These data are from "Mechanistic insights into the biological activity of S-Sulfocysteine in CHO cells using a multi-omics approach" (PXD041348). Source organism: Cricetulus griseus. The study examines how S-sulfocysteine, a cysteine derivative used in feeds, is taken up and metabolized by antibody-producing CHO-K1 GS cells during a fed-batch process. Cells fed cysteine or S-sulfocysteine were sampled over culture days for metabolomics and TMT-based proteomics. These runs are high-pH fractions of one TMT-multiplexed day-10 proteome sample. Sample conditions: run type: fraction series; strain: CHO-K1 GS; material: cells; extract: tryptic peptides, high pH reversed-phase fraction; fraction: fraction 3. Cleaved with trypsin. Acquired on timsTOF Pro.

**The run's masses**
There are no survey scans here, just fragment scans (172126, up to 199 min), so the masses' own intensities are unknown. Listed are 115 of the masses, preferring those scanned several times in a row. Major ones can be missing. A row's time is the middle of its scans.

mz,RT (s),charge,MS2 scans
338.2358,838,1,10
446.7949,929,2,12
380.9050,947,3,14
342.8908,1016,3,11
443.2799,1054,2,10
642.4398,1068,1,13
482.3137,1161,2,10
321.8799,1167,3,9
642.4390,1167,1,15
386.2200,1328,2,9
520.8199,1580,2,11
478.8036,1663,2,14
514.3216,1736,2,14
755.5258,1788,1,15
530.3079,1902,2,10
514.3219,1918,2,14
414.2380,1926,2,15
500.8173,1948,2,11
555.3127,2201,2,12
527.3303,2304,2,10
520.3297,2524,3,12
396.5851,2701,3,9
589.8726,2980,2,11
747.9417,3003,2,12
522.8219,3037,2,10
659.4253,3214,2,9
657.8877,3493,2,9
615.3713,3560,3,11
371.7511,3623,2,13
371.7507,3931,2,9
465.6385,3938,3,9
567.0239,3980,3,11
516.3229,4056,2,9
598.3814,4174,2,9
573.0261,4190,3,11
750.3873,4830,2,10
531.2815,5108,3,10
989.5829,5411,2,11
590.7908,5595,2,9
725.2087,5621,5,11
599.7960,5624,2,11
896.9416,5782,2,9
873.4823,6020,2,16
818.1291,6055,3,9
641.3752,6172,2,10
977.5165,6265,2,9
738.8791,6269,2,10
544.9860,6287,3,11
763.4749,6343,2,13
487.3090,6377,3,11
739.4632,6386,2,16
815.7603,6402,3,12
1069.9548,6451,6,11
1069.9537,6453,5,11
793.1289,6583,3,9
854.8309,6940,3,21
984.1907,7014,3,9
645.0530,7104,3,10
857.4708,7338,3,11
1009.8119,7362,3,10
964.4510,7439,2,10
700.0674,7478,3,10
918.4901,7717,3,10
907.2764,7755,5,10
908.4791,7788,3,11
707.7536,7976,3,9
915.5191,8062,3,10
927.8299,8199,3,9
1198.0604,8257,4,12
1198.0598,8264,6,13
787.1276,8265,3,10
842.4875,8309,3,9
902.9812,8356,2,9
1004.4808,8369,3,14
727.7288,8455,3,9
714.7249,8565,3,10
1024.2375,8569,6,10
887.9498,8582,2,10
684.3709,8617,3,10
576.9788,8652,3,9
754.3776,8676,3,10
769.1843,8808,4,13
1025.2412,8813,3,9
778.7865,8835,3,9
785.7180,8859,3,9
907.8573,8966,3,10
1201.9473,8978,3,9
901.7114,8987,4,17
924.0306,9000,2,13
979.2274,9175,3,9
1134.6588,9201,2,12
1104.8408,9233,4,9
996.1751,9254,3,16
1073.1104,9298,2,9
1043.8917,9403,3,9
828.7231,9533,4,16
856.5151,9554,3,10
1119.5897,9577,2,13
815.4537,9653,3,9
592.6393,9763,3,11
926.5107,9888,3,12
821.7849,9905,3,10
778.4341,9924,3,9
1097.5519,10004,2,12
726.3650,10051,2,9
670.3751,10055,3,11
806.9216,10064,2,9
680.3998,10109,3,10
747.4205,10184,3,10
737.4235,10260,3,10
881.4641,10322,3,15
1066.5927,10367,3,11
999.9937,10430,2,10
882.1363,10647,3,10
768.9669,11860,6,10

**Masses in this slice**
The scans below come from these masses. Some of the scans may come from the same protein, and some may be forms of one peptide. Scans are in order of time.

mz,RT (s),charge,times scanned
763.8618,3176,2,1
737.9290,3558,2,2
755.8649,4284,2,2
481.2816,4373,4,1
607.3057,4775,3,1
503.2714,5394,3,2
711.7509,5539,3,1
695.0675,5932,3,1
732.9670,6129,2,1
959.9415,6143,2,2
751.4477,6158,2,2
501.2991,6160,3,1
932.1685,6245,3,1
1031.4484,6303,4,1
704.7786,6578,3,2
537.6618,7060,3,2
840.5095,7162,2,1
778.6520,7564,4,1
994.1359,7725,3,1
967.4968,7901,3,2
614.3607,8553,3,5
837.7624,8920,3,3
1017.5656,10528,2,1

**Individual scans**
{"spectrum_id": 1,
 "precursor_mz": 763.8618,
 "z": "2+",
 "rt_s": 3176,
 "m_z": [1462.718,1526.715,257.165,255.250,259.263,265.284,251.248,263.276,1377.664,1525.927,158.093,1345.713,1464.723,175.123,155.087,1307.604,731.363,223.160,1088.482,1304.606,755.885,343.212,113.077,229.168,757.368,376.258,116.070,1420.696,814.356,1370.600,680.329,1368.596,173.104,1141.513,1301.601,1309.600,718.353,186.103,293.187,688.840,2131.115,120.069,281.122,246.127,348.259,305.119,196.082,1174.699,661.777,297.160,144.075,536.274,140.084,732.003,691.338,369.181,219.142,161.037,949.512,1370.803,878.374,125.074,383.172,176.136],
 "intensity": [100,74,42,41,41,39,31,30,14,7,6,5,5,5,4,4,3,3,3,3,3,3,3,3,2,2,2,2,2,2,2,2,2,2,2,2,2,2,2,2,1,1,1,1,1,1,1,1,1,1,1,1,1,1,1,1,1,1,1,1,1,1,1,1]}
Peptide call: [+304.2071]-AC[+57.0215]LGC[+57.0215]M[+15.9949]GAGPGR [probable]
Protein: protein disulfide-isomerase (Creld1, G3GX32)
Interpreted peaks: 158.093 y1-NH3, 348.259 a1, 369.181 y4-NH3, 376.258 b1, 536.274 b2, 878.374 y9, 1141.513 b8, 1526.715 parent

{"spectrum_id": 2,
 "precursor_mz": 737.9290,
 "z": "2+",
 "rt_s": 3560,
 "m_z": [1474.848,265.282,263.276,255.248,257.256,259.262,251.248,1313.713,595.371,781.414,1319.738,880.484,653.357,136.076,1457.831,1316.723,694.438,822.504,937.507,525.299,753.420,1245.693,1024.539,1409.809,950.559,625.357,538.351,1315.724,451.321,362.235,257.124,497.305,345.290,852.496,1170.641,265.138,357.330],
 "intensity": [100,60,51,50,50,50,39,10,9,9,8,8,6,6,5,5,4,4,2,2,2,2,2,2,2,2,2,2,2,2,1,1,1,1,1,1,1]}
Peptide call: [+304.2071]-GYQQVGSK[+304.2071] [probable]
Protein: protein disulfide-isomerase (Creld1, G3GX32)
Interpreted peaks: 136.076 immonium Y, 362.235 b1, 451.321 y1, 497.305 a2, 525.299 b2, 538.351 y2, 595.371 y3, 625.357 a3, 653.357 b3, 694.438 y4, 753.420 a4, 781.414 b4, 822.504 y5, 880.484 b5, 937.507 b6, 950.559 y6, 1024.539 b7, 1474.848 parent

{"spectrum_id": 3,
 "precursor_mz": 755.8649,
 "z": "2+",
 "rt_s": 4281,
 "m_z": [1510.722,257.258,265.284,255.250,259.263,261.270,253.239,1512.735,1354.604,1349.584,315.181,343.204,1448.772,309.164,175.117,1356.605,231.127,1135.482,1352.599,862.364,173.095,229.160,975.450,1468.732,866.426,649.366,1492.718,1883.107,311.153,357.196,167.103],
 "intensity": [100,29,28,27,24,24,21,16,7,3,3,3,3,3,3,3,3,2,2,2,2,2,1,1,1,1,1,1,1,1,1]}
Peptide call: [+304.2071]-AC[+57.0215]LGC[+57.0215]MGAGPGR [probable]
Protein: protein disulfide-isomerase (Creld1, G3GX32)
Interpreted peaks: 175.117 y1, 649.366 b3, 862.364 y9, 866.426 b5, 975.450 y10, 1135.482 y11, 1510.722 parent

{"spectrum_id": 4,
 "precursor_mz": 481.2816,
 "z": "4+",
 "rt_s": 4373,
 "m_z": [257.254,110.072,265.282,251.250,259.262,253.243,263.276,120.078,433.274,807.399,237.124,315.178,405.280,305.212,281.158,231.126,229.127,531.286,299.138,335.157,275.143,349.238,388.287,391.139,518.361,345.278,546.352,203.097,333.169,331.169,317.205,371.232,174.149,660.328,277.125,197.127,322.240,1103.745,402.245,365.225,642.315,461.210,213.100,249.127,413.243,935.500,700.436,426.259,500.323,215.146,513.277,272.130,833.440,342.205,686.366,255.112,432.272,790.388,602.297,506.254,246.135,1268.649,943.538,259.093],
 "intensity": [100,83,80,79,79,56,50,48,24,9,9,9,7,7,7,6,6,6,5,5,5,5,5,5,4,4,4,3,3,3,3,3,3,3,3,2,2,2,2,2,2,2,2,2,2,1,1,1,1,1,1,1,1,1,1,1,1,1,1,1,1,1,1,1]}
Peptide call: [+304.2071]-QIHK[+304.2071]FEELNR [secure]
Protein: Eukaryotic translation initiation factor 3 subunit L (Eif3l, A0A8C2MQ91)
Interpreted peaks: 110.072 immonium H, 120.078 immonium F, 272.130 y2-NH3, 305.212 whole tag, 342.205 b3 2+, 402.245 y3, 405.280 a1, 433.274 b1, 513.277 y4-H2O, 518.361 a2, 531.286 y4, 546.352 b2, 642.315 y5-H2O, 660.328 y5, 790.388 y6-NH3, 807.399 y6

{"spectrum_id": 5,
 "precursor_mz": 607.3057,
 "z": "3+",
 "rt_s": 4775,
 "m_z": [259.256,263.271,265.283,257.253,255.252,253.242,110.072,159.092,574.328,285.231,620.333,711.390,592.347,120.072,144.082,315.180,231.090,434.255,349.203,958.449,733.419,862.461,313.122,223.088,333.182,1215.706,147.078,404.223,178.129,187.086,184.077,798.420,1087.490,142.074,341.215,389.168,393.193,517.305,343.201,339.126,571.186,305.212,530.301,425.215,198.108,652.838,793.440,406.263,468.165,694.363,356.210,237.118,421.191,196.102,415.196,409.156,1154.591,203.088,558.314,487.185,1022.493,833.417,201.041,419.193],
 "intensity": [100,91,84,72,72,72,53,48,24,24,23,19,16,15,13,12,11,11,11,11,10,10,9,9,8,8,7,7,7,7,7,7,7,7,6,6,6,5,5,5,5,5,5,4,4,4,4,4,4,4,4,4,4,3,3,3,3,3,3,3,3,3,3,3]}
Peptide call: [+304.2071]-EWIEC[+57.0215]SHGIGATR [secure]
Protein: NADH dehydrogenase [ubiquinone] iron-sulfur protein 5 (Ndufs5, A0A3L7I7X9)
Interpreted peaks: 110.072 immonium H, 159.092 immonium W, 305.212 whole tag, 404.223 y4, 406.263 a1, 434.255 b1, 517.305 y5, 574.328 y6, 620.333 b2, 694.363 y7-NH3, 711.390 y7, 733.419 b3, 798.420 y8, 862.461 b4, 958.449 y9, 1022.493 b5, 1087.490 y10

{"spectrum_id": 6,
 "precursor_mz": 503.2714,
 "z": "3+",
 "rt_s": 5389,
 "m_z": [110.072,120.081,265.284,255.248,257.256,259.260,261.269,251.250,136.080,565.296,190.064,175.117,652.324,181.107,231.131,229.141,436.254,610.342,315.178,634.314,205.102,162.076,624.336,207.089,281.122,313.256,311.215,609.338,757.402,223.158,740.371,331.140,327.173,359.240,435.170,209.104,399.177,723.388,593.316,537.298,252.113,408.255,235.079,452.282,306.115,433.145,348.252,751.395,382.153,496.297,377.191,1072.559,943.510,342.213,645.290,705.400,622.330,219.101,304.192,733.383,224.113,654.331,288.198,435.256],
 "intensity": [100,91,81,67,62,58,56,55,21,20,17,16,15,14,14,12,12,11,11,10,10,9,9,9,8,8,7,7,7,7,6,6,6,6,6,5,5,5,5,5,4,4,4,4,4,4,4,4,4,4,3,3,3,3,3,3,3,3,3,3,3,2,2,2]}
Peptide call: [+304.2071]-MESVFNHAIR [secure]
Protein: LOW QUALITY PROTEIN: cytoplasmic FMR1-interacting protein 1 (Cyfip1, A0A9J7JFF9)
Interpreted peaks: 110.072 immonium H, 120.081 immonium F, 175.117 y1, 288.198 y2, 342.213 y3-NH3, 359.240 y3, 399.177 internal-FNH, 408.255 a1, 436.254 b1, 496.297 y4, 537.298 a2, 565.296 b2, 593.316 y5-NH3, 610.342 y5, 624.336 a3, 634.314 b3-H2O, 652.324 b3, 733.383 b4-H2O, 740.371 y6-NH3, 751.395 b4, 757.402 y6, 943.510 y8, 1072.559 y9

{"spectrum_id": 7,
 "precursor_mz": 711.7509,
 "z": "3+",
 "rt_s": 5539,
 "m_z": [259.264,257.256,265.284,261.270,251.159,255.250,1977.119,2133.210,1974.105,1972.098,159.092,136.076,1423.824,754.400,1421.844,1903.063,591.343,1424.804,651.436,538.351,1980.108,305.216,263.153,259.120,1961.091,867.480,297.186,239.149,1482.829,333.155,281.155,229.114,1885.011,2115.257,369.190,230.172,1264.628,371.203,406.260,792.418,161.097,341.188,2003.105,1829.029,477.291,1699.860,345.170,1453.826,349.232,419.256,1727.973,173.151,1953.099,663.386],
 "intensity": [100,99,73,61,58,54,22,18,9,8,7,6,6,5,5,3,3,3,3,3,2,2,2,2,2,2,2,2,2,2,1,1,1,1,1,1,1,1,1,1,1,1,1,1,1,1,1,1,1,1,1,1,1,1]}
Peptide call: [+304.2071]-TAWEEEK[+304.2071]LSK[+304.2071] [favoured]
Protein: protein disulfide-isomerase (Creld1, G3GX32), if the peptide is right
Interpreted peaks: 159.092 immonium W, 305.216 whole tag, 406.260 b1, 477.291 b2, 538.351 y2, 651.436 y3, 663.386 b3, 792.418 b4, 1453.826 y7-NH3, 1482.829 b7, 1727.973 y9

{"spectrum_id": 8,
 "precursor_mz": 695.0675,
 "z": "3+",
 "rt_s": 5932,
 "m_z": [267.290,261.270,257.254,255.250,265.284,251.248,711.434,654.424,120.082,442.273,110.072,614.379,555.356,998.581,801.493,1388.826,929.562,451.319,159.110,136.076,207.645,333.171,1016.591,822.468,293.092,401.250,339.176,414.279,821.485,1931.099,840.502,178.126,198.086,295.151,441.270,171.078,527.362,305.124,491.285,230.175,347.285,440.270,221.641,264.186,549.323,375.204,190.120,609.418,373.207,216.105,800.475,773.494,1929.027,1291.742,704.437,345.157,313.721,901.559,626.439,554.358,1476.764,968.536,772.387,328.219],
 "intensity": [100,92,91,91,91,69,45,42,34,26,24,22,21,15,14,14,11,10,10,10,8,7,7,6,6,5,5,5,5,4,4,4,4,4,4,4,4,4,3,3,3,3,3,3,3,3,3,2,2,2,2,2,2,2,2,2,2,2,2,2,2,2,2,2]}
Peptide call: [+304.2071]-HLVFQSVEQPYK[+304.2071] [secure]
Protein: NADH dehydrogenase [ubiquinone] iron-sulfur protein 5 (Ndufs5, A0A3L7I7X9)
Interpreted peaks: 110.072 immonium H, 120.082 immonium F, 136.076 immonium Y, 221.641 b1 2+, 375.204 internal-VFQ, 401.250 b4 2+, 414.279 a1, 442.273 b1, 451.319 y1, 527.362 a2, 549.323 b7-H2O 2+, 555.356 b2, 614.379 y2, 654.424 b3, 711.434 y3, 773.494 a4, 801.493 b4, 821.485 y4-H2O, 822.468 y4-NH3, 968.536 y5, 998.581 b6-H2O, 1016.591 b6

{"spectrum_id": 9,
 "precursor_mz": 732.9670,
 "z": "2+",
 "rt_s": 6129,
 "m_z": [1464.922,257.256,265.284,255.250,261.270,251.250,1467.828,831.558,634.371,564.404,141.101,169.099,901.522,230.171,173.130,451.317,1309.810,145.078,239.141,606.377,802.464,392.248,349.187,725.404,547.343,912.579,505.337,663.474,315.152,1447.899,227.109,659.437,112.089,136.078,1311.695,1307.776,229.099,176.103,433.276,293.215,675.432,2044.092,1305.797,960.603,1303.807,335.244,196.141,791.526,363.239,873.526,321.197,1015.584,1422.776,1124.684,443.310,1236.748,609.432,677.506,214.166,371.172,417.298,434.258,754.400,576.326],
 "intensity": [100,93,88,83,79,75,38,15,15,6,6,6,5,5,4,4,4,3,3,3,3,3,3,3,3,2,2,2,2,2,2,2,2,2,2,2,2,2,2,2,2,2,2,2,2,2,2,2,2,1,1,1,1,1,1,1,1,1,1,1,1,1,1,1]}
Peptide call: [+304.2071]-SLEPAVLK[+304.2071] [probable]
Protein: Alpha-ketoglutarate-dependent dioxygenase FTO (Fto, A0A9J7JG17)
Interpreted peaks: 392.248 b1, 451.317 y1, 505.337 b2, 564.404 y2, 606.377 a3, 634.371 b3, 663.474 y3, 802.464 b5, 831.558 y5, 901.522 b6, 960.603 y6, 1464.922 parent

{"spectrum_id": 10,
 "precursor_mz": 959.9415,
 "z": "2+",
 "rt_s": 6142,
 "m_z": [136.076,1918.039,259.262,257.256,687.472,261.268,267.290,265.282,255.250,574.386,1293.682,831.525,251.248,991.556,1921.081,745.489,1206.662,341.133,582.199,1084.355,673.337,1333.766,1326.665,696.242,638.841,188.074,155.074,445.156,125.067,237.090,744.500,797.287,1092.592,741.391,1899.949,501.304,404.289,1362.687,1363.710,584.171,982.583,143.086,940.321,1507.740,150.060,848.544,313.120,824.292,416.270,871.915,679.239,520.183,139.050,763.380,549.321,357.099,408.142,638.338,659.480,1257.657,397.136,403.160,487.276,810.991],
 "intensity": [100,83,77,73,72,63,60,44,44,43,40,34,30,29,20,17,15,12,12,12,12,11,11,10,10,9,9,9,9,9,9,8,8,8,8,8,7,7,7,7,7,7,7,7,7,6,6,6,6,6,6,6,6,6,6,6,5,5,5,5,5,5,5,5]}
Peptide call: unknown

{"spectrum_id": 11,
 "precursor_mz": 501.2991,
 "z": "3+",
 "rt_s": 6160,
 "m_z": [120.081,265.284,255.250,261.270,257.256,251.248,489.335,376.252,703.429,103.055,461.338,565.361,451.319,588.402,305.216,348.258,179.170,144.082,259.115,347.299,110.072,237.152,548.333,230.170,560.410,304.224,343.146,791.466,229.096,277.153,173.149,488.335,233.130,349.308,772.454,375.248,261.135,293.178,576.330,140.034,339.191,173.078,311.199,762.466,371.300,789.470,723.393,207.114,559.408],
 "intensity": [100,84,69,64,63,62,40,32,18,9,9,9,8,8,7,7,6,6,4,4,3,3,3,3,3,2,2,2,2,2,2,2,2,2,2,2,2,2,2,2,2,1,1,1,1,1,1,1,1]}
Peptide call: [+304.2071]-ALVDSFNK[+304.2071] [secure]
Protein: protein disulfide-isomerase (Creld1, G3GX32)
Interpreted peaks: 120.081 immonium F, 305.216 whole tag, 348.258 a1, 376.252 b1, 451.319 y1, 461.338 a2, 489.335 b2, 548.333 y2-NH3, 560.410 a3, 565.361 y2, 588.402 b3, 703.429 b4, 772.454 b5-H2O

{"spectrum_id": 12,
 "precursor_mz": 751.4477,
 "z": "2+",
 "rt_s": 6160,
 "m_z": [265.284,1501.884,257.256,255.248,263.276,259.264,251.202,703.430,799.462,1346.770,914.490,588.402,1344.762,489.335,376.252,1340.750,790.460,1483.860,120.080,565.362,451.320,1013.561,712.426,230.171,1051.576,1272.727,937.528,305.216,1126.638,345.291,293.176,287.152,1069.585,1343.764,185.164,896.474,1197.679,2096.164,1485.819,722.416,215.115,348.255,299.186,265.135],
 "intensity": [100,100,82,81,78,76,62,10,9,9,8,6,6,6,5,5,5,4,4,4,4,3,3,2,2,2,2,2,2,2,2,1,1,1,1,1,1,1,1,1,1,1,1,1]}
The same neutral mass as scan 11, at another charge and at about the same time. Shared peaks include that scan's b1, b2, b3, b4, y1 and y2.
Peptide call: [+304.2071]-ALVDSFNK[+304.2071] [probable]
Protein: protein disulfide-isomerase (Creld1, G3GX32)
Interpreted peaks: 120.080 immonium F, 305.216 whole tag, 348.255 a1, 376.252 b1, 451.320 y1, 489.335 b2, 565.362 y2, 588.402 b3, 703.430 b4, 712.426 y3, 790.460 b5, 799.462 y4, 896.474 y5-H2O, 914.490 y5, 937.528 b6, 1013.561 y6, 1051.576 b7, 1126.638 y7, 1501.884 parent

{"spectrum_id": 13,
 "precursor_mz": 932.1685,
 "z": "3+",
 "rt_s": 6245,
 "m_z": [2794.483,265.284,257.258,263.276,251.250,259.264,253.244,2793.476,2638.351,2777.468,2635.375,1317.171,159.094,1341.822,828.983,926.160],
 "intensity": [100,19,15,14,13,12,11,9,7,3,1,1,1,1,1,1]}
Peptide call: [+304.2071]-DNFGGGNTAWEEEK[+304.2071]LSK[+304.2071] [uncertain]
Protein: protein disulfide-isomerase (Creld1, G3GX32), if the peptide is right
Interpreted peaks: 159.094 immonium W, 828.983 y8 2+, 926.160 parent-H2O 3+, 1341.822 y6, 2794.483 parent

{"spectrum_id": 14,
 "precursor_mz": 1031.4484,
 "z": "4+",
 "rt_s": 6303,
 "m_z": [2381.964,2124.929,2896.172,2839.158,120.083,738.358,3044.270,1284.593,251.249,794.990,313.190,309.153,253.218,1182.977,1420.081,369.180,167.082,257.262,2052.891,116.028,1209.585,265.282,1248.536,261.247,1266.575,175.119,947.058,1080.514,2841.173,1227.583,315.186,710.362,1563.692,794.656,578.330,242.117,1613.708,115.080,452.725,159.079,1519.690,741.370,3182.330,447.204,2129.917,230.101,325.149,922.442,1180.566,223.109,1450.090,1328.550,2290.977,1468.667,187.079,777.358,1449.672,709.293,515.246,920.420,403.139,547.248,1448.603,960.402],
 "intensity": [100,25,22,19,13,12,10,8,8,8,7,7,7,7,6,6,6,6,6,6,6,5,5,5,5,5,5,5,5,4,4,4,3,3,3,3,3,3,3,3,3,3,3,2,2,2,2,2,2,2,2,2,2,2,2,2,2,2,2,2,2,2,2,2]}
Peptide call: [+304.2071]-LC[+57.0215]C[+57.0215]PSGTFGPSC[+57.0215]LPC[+57.0215]PGGTERPC[+57.0215]GGYGQC[+57.0215]EGEGTR [probable]
Protein: protein disulfide-isomerase (Creld1, G3GX32)
Interpreted peaks: 120.083 immonium F, 175.119 y1, 223.109 y4-NH3 2+, 547.248 internal-PSGTFG, 578.330 b2, 710.362 a3, 738.358 b3, 794.656 y22 3+, 794.990 y22 3+ 13C, 922.442 b5, 947.058 y26 3+, 1080.514 b7, 1182.977 y22-NH3 2+, 1209.585 b8-H2O, 1227.583 b8, 1266.575 b9-H2O, 1284.593 b9, 1420.081 y26 2+, 1448.603 y27 2+, 1468.667 b11, 2381.964 y22, 2839.158 y26, 2896.172 y27

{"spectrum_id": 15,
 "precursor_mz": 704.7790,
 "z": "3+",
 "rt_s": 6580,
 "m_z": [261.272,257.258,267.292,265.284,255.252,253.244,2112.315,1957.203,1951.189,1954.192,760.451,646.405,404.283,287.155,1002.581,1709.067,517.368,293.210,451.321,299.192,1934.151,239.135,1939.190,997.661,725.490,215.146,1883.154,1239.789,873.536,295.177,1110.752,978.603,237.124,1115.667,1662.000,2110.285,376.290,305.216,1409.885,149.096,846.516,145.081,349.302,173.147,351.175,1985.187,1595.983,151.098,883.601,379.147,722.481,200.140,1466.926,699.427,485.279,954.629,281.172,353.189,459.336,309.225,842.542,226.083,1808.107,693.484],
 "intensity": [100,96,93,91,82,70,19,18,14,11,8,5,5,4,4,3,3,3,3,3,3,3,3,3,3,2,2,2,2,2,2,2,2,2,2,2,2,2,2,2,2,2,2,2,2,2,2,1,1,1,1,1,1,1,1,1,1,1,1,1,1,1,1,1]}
Peptide call: [+304.2071]-VLENIELNK[+304.2071]K[+304.2071] [probable]
Protein: Eukaryotic translation initiation factor 3 subunit L (Eif3l, A0A8C2MQ91)
Interpreted peaks: 305.216 whole tag, 376.290 a1, 404.283 b1, 451.321 y1, 517.368 b2, 646.405 b3, 760.451 b4, 846.516 y9-NH3 2+, 873.536 b5, 997.661 y3, 1002.581 b6, 1110.752 y4, 1115.667 b7, 1239.789 y5, 1466.926 y7, 1595.983 y8, 1662.000 b9, 1709.067 y9, 2112.315 parent

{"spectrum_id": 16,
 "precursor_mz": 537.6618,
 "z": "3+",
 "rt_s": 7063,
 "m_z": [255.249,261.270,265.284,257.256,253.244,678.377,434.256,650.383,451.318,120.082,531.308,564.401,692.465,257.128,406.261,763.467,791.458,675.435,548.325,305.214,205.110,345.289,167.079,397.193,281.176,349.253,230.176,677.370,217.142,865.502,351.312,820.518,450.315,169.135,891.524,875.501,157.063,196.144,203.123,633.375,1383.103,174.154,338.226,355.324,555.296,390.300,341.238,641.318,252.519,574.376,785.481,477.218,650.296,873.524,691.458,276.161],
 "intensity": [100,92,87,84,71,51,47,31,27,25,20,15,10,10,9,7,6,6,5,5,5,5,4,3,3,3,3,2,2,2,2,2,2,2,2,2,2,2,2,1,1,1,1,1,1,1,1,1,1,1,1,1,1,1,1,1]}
Peptide call: [+304.2071]-EPFLQQLK[+304.2071] [secure]
Protein: Eukaryotic translation initiation factor 3 subunit L (Eif3l, A0A8C2MQ91)
Interpreted peaks: 120.082 immonium F, 305.214 whole tag, 406.261 a1, 434.256 b1, 451.318 y1, 531.308 b2, 564.401 y2, 650.383 a3, 675.435 y3-NH3, 678.377 b3, 692.465 y3, 763.467 a4, 791.458 b4, 820.518 y4

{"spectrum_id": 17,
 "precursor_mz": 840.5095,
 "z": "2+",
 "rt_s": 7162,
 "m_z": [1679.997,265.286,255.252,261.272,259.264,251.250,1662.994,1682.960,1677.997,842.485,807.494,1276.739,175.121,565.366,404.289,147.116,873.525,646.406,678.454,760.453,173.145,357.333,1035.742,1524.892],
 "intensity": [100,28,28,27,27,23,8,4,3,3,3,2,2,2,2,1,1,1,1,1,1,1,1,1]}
Relative to scan 15, this peptide measures about 432.31 Da lighter. Shared peaks include scan 15's b1, b3, b4 and b5. Moved by the same mass: scan 15's y4 to 678.454 (y3 here), y5 to 807.494 (y4 here), y9 to 1276.739 (y8 here).
Peptide call: [+304.2071]-VLENIELNK[+304.2071] [probable]
Protein: Eukaryotic translation initiation factor 3 subunit L (Eif3l, A0A8C2MQ91)
Interpreted peaks: 404.289 b1, 565.366 y2, 646.406 b3, 678.454 y3, 760.453 b4, 807.494 y4, 873.525 b5, 1276.739 y8

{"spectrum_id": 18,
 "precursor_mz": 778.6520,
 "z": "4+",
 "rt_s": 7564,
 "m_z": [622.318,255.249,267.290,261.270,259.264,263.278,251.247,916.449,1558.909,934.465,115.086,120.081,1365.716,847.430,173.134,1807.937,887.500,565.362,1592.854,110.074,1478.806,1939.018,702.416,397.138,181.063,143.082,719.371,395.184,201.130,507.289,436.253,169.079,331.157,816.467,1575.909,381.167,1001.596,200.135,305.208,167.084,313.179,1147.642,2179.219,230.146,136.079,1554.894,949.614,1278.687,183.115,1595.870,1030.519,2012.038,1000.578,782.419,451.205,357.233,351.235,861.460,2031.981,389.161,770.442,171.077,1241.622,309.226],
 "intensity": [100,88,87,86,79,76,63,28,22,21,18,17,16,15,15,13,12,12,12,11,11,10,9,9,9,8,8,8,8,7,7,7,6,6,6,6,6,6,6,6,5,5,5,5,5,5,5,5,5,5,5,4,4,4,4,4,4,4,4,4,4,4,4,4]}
Peptide call: [+304.2071]-MADPQSIQESQNLSMFLANHNK[+304.2071] [secure]
Protein: LOW QUALITY PROTEIN: cytoplasmic FMR1-interacting protein 1 (Cyfip1, A0A9J7JFF9)
Interpreted peaks: 110.074 immonium H, 120.081 immonium F, 436.253 b1, 507.289 b2, 565.362 y2, 622.318 b3, 702.416 y3, 719.371 b4, 816.467 y4, 847.430 b5, 887.500 y5, 916.449 b6-H2O, 934.465 b6, 1000.578 y6, 1030.519 b7-NH3, 1147.642 y7, 1278.687 y8, 1365.716 y9, 1478.806 y10, 1592.854 y11, 1807.937 y13

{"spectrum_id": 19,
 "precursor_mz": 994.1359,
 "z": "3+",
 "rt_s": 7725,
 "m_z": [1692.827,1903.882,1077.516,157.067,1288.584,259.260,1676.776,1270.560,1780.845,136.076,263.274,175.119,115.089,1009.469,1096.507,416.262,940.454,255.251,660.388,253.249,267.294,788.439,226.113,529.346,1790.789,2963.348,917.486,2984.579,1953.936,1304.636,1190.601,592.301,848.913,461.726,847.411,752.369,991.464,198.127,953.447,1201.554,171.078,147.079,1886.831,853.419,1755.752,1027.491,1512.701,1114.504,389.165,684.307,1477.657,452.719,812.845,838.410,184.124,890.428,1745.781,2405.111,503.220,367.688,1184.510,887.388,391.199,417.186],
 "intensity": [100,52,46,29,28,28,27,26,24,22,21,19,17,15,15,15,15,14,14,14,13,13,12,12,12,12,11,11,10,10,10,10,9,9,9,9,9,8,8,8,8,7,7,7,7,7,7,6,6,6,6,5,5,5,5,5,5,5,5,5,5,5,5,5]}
Peptide call: [+304.2071]-WTC[+57.0215]TSSSSSPQYNIC[+57.0215]EQMIQIR [secure]
Protein: LOW QUALITY PROTEIN: cytoplasmic FMR1-interacting protein 1 (Cyfip1, A0A9J7JFF9)
Interpreted peaks: 136.076 immonium Y, 175.119 y1, 391.199 internal-YNI, 416.262 y3, 529.346 y4, 660.388 y5, 752.369 b3, 788.439 y6, 838.410 y13-NH3 2+, 853.419 b4, 890.428 y14 2+, 917.486 y7, 940.454 b5, 1009.469 b6-H2O, 1027.491 b6, 1077.516 y8, 1096.507 b7-H2O, 1114.504 b7, 1190.601 y9, 1201.554 b8, 1270.560 b9-H2O, 1288.584 b9, 1304.636 y10, 1676.776 b12, 1692.827 y13, 1790.789 b13, 1886.831 b14-NH3, 1903.882 b14, 1953.936 y16

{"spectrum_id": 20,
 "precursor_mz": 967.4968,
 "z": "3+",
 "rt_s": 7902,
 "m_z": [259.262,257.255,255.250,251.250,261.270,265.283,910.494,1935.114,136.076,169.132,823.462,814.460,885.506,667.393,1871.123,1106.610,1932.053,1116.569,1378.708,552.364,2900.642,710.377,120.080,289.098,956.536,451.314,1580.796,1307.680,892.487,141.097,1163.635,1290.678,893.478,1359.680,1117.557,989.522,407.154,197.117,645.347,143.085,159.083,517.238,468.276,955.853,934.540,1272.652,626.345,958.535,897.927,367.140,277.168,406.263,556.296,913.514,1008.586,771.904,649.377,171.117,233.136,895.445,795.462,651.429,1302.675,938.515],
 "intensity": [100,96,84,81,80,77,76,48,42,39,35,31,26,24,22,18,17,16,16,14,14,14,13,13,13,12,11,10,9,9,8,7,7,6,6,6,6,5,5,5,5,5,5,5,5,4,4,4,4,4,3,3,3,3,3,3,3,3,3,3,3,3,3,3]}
Peptide call: [+304.2071]-YQNLSPVGSGAYGSVC[+57.0215]AAFDTK[+304.2071] [secure]
Protein: Mitogen-activated protein kinase 14 (Mapk14, A0A8C2MW48)
Interpreted peaks: 120.080 immonium F, 136.076 immonium Y, 451.314 y1, 468.276 b1, 552.364 y2, 649.377 y3-H2O, 667.393 y3, 710.377 b3, 795.462 a4, 814.460 y4, 823.462 b4, 885.506 y5, 892.487 b5-H2O, 893.478 b5-NH3, 897.927 y15 2+, 910.494 b5, 938.515 y6-H2O, 956.536 y6, 989.522 b6-H2O, 1106.610 b7, 1116.569 y7, 1163.635 b8, 1290.678 b10-NH3, 1302.675 y9, 1307.680 b10, 1359.680 y10, 1378.708 b11, 1580.796 b13-H2O

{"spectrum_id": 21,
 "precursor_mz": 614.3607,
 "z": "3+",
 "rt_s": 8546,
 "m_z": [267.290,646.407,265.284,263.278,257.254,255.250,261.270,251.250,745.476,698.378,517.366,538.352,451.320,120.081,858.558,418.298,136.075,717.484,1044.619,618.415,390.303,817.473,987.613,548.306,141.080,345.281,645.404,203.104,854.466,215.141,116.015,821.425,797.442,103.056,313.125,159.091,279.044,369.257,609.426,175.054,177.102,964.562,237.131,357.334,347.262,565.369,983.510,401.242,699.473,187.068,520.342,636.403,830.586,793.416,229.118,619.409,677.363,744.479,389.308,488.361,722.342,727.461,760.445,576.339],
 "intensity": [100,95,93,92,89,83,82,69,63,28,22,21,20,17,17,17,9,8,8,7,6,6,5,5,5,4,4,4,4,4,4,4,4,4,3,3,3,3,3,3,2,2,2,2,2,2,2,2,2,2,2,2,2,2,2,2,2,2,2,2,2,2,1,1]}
Peptide call: [+304.2071]-LVEVLEGVC[+57.0215]SK[+304.2071] [secure]
Protein: protein disulfide-isomerase (Creld1, G3GX32)
Interpreted peaks: 390.303 a1, 418.298 b1, 451.320 y1, 517.366 b2, 520.342 y2-H2O, 538.352 y2, 618.415 a3, 646.407 b3, 698.378 y3, 717.484 a4, 727.461 b4-H2O, 745.476 b4, 797.442 y4, 854.466 y5, 858.558 b5, 983.510 y6, 987.613 b6, 1044.619 b7

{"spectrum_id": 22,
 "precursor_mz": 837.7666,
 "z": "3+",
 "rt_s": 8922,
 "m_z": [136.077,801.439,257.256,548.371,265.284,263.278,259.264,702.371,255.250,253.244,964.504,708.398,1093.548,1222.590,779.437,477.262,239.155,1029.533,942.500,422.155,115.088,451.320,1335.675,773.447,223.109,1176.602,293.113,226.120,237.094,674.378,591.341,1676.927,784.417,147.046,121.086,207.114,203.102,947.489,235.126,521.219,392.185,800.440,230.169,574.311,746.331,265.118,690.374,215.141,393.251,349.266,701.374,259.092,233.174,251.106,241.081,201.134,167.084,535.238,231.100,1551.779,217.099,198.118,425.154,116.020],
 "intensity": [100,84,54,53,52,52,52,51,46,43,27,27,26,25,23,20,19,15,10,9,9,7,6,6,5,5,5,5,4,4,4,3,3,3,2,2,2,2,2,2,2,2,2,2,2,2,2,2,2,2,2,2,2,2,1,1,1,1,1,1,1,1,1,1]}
Peptide call: [+304.2071]-GDPQVYEELFSYAC[+57.0215]PK[+304.2071] [secure]
Protein: Eukaryotic translation initiation factor 3 subunit L (Eif3l, A0A8C2MQ91)
Interpreted peaks: 136.077 immonium Y, 226.120 internal-PQ, 241.081 internal-EE-H2O, 259.092 internal-EE, 265.118 internal-YE-CO, 293.113 internal-YE, 422.155 internal-YEE, 451.320 y1, 477.262 b2, 521.219 internal-VYEE, 535.238 internal-YEEL, 548.371 y2, 574.311 b3, 674.378 a4, 702.371 b4, 708.398 y3, 746.331 internal-PQVYEE, 773.447 a5, 779.437 y4, 784.417 b5-NH3, 801.439 b5, 942.500 y5, 964.504 b6, 1029.533 y6, 1093.548 b7, 1176.602 y7, 1222.590 b8, 1335.675 b9

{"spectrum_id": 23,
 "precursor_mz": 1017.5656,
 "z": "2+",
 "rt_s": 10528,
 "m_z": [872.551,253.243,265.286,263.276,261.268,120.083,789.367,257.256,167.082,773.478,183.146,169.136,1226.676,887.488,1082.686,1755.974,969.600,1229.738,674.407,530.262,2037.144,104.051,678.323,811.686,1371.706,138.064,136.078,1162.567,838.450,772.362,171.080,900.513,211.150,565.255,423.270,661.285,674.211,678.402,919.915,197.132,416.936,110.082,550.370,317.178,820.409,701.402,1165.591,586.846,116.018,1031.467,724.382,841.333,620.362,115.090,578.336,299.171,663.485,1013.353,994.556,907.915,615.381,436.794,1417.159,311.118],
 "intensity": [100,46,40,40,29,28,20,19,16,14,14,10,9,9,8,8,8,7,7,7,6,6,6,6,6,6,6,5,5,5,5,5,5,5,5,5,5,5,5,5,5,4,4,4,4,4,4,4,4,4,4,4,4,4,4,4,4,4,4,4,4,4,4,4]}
Peptide call: [+304.2071]-QLQVVPLFGDMQIEL [favoured]
Protein: LOW QUALITY PROTEIN: cytoplasmic FMR1-interacting protein 1 (Cyfip1, A0A9J7JFF9), if the peptide is right
Interpreted peaks: 104.051 immonium M, 120.083 immonium F, 674.407 b3, 773.478 b4, 872.551 b5, 969.600 b6, 1082.686 b7, 1162.567 y10, 1229.738 b8, 1755.974 b13-H2O

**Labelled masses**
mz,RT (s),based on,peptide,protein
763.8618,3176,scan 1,[+304.2071]-AC[+57.0215]LGC[+57.0215]M[+15.9949]GAGPGR,Creld1
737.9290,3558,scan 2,[+304.2071]-GYQQVGSK[+304.2071],Creld1
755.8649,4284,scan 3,[+304.2071]-AC[+57.0215]LGC[+57.0215]MGAGPGR,Creld1
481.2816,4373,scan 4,[+304.2071]-QIHK[+304.2071]FEELNR,Eif3l
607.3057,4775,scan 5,[+304.2071]-EWIEC[+57.0215]SHGIGATR,Ndufs5
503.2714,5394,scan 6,[+304.2071]-MESVFNHAIR,Cyfip1
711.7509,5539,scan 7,[+304.2071]-TAWEEEK[+304.2071]LSK[+304.2071] (uncertain),"Creld1, if the peptide is right"
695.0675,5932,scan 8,[+304.2071]-HLVFQSVEQPYK[+304.2071],Ndufs5
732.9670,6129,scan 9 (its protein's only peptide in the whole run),[+304.2071]-SLEPAVLK[+304.2071],Fto (rests on one peptide)
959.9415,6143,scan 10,no label,-
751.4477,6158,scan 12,[+304.2071]-ALVDSFNK[+304.2071],Creld1
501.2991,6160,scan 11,[+304.2071]-ALVDSFNK[+304.2071],Creld1
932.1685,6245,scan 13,[+304.2071]-DNFGGGNTAWEEEK[+304.2071]LSK[+304.2071] (uncertain),"Creld1, if the peptide is right"
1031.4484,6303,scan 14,[+304.2071]-LC[+57.0215]C[+57.0215]PSGTFGPSC[+57.0215]LPC[+57.0215]PGGTERPC[+57.0215]GGYGQC[+57.0215]EGEGTR,Creld1
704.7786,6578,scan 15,[+304.2071]-VLENIELNK[+304.2071]K[+304.2071],Eif3l
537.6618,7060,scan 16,[+304.2071]-EPFLQQLK[+304.2071],Eif3l
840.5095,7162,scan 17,[+304.2071]-VLENIELNK[+304.2071],Eif3l
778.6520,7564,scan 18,[+304.2071]-MADPQSIQESQNLSMFLANHNK[+304.2071],Cyfip1
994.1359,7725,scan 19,[+304.2071]-WTC[+57.0215]TSSSSSPQYNIC[+57.0215]EQMIQIR,Cyfip1
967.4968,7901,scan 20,[+304.2071]-YQNLSPVGSGAYGSVC[+57.0215]AAFDTK[+304.2071],Mapk14
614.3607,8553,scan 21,[+304.2071]-LVEVLEGVC[+57.0215]SK[+304.2071],Creld1
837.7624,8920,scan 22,[+304.2071]-GDPQVYEELFSYAC[+57.0215]PK[+304.2071],Eif3l
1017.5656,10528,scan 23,[+304.2071]-QLQVVPLFGDMQIEL (uncertain),"Cyfip1, if the peptide is right"

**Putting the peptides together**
- Scans 1, 2, 3, 11, 12, 14 and 21: 5 peptides of protein disulfide-isomerase (Creld1, G3GX32). These scans cover residues 51-58, 90-100, 141-175, 277-288 and 295-302 of its 420 residues. Scans 7 and 13 may belong here too.
- Scans 4, 15, 16, 17 and 22: 5 peptides of Eukaryotic translation initiation factor 3 subunit L (Eif3l, A0A8C2MQ91). These scans cover residues 293-302, 404-419, 438-445 and 546-555 of its 564 residues.
- Scans 5 and 8: 2 peptides of NADH dehydrogenase [ubiquinone] iron-sulfur protein 5 (Ndufs5, A0A3L7I7X9). These scans cover residues 17-28 and 39-51 of its 106 residues.
- Scans 6, 18 and 19: 3 peptides of LOW QUALITY PROTEIN: cytoplasmic FMR1-interacting protein 1 (Cyfip1, A0A9J7JFF9). These scans cover residues 198-219, 332-353 and 468-477 of its 1390 residues. Scan 23 may belong here too.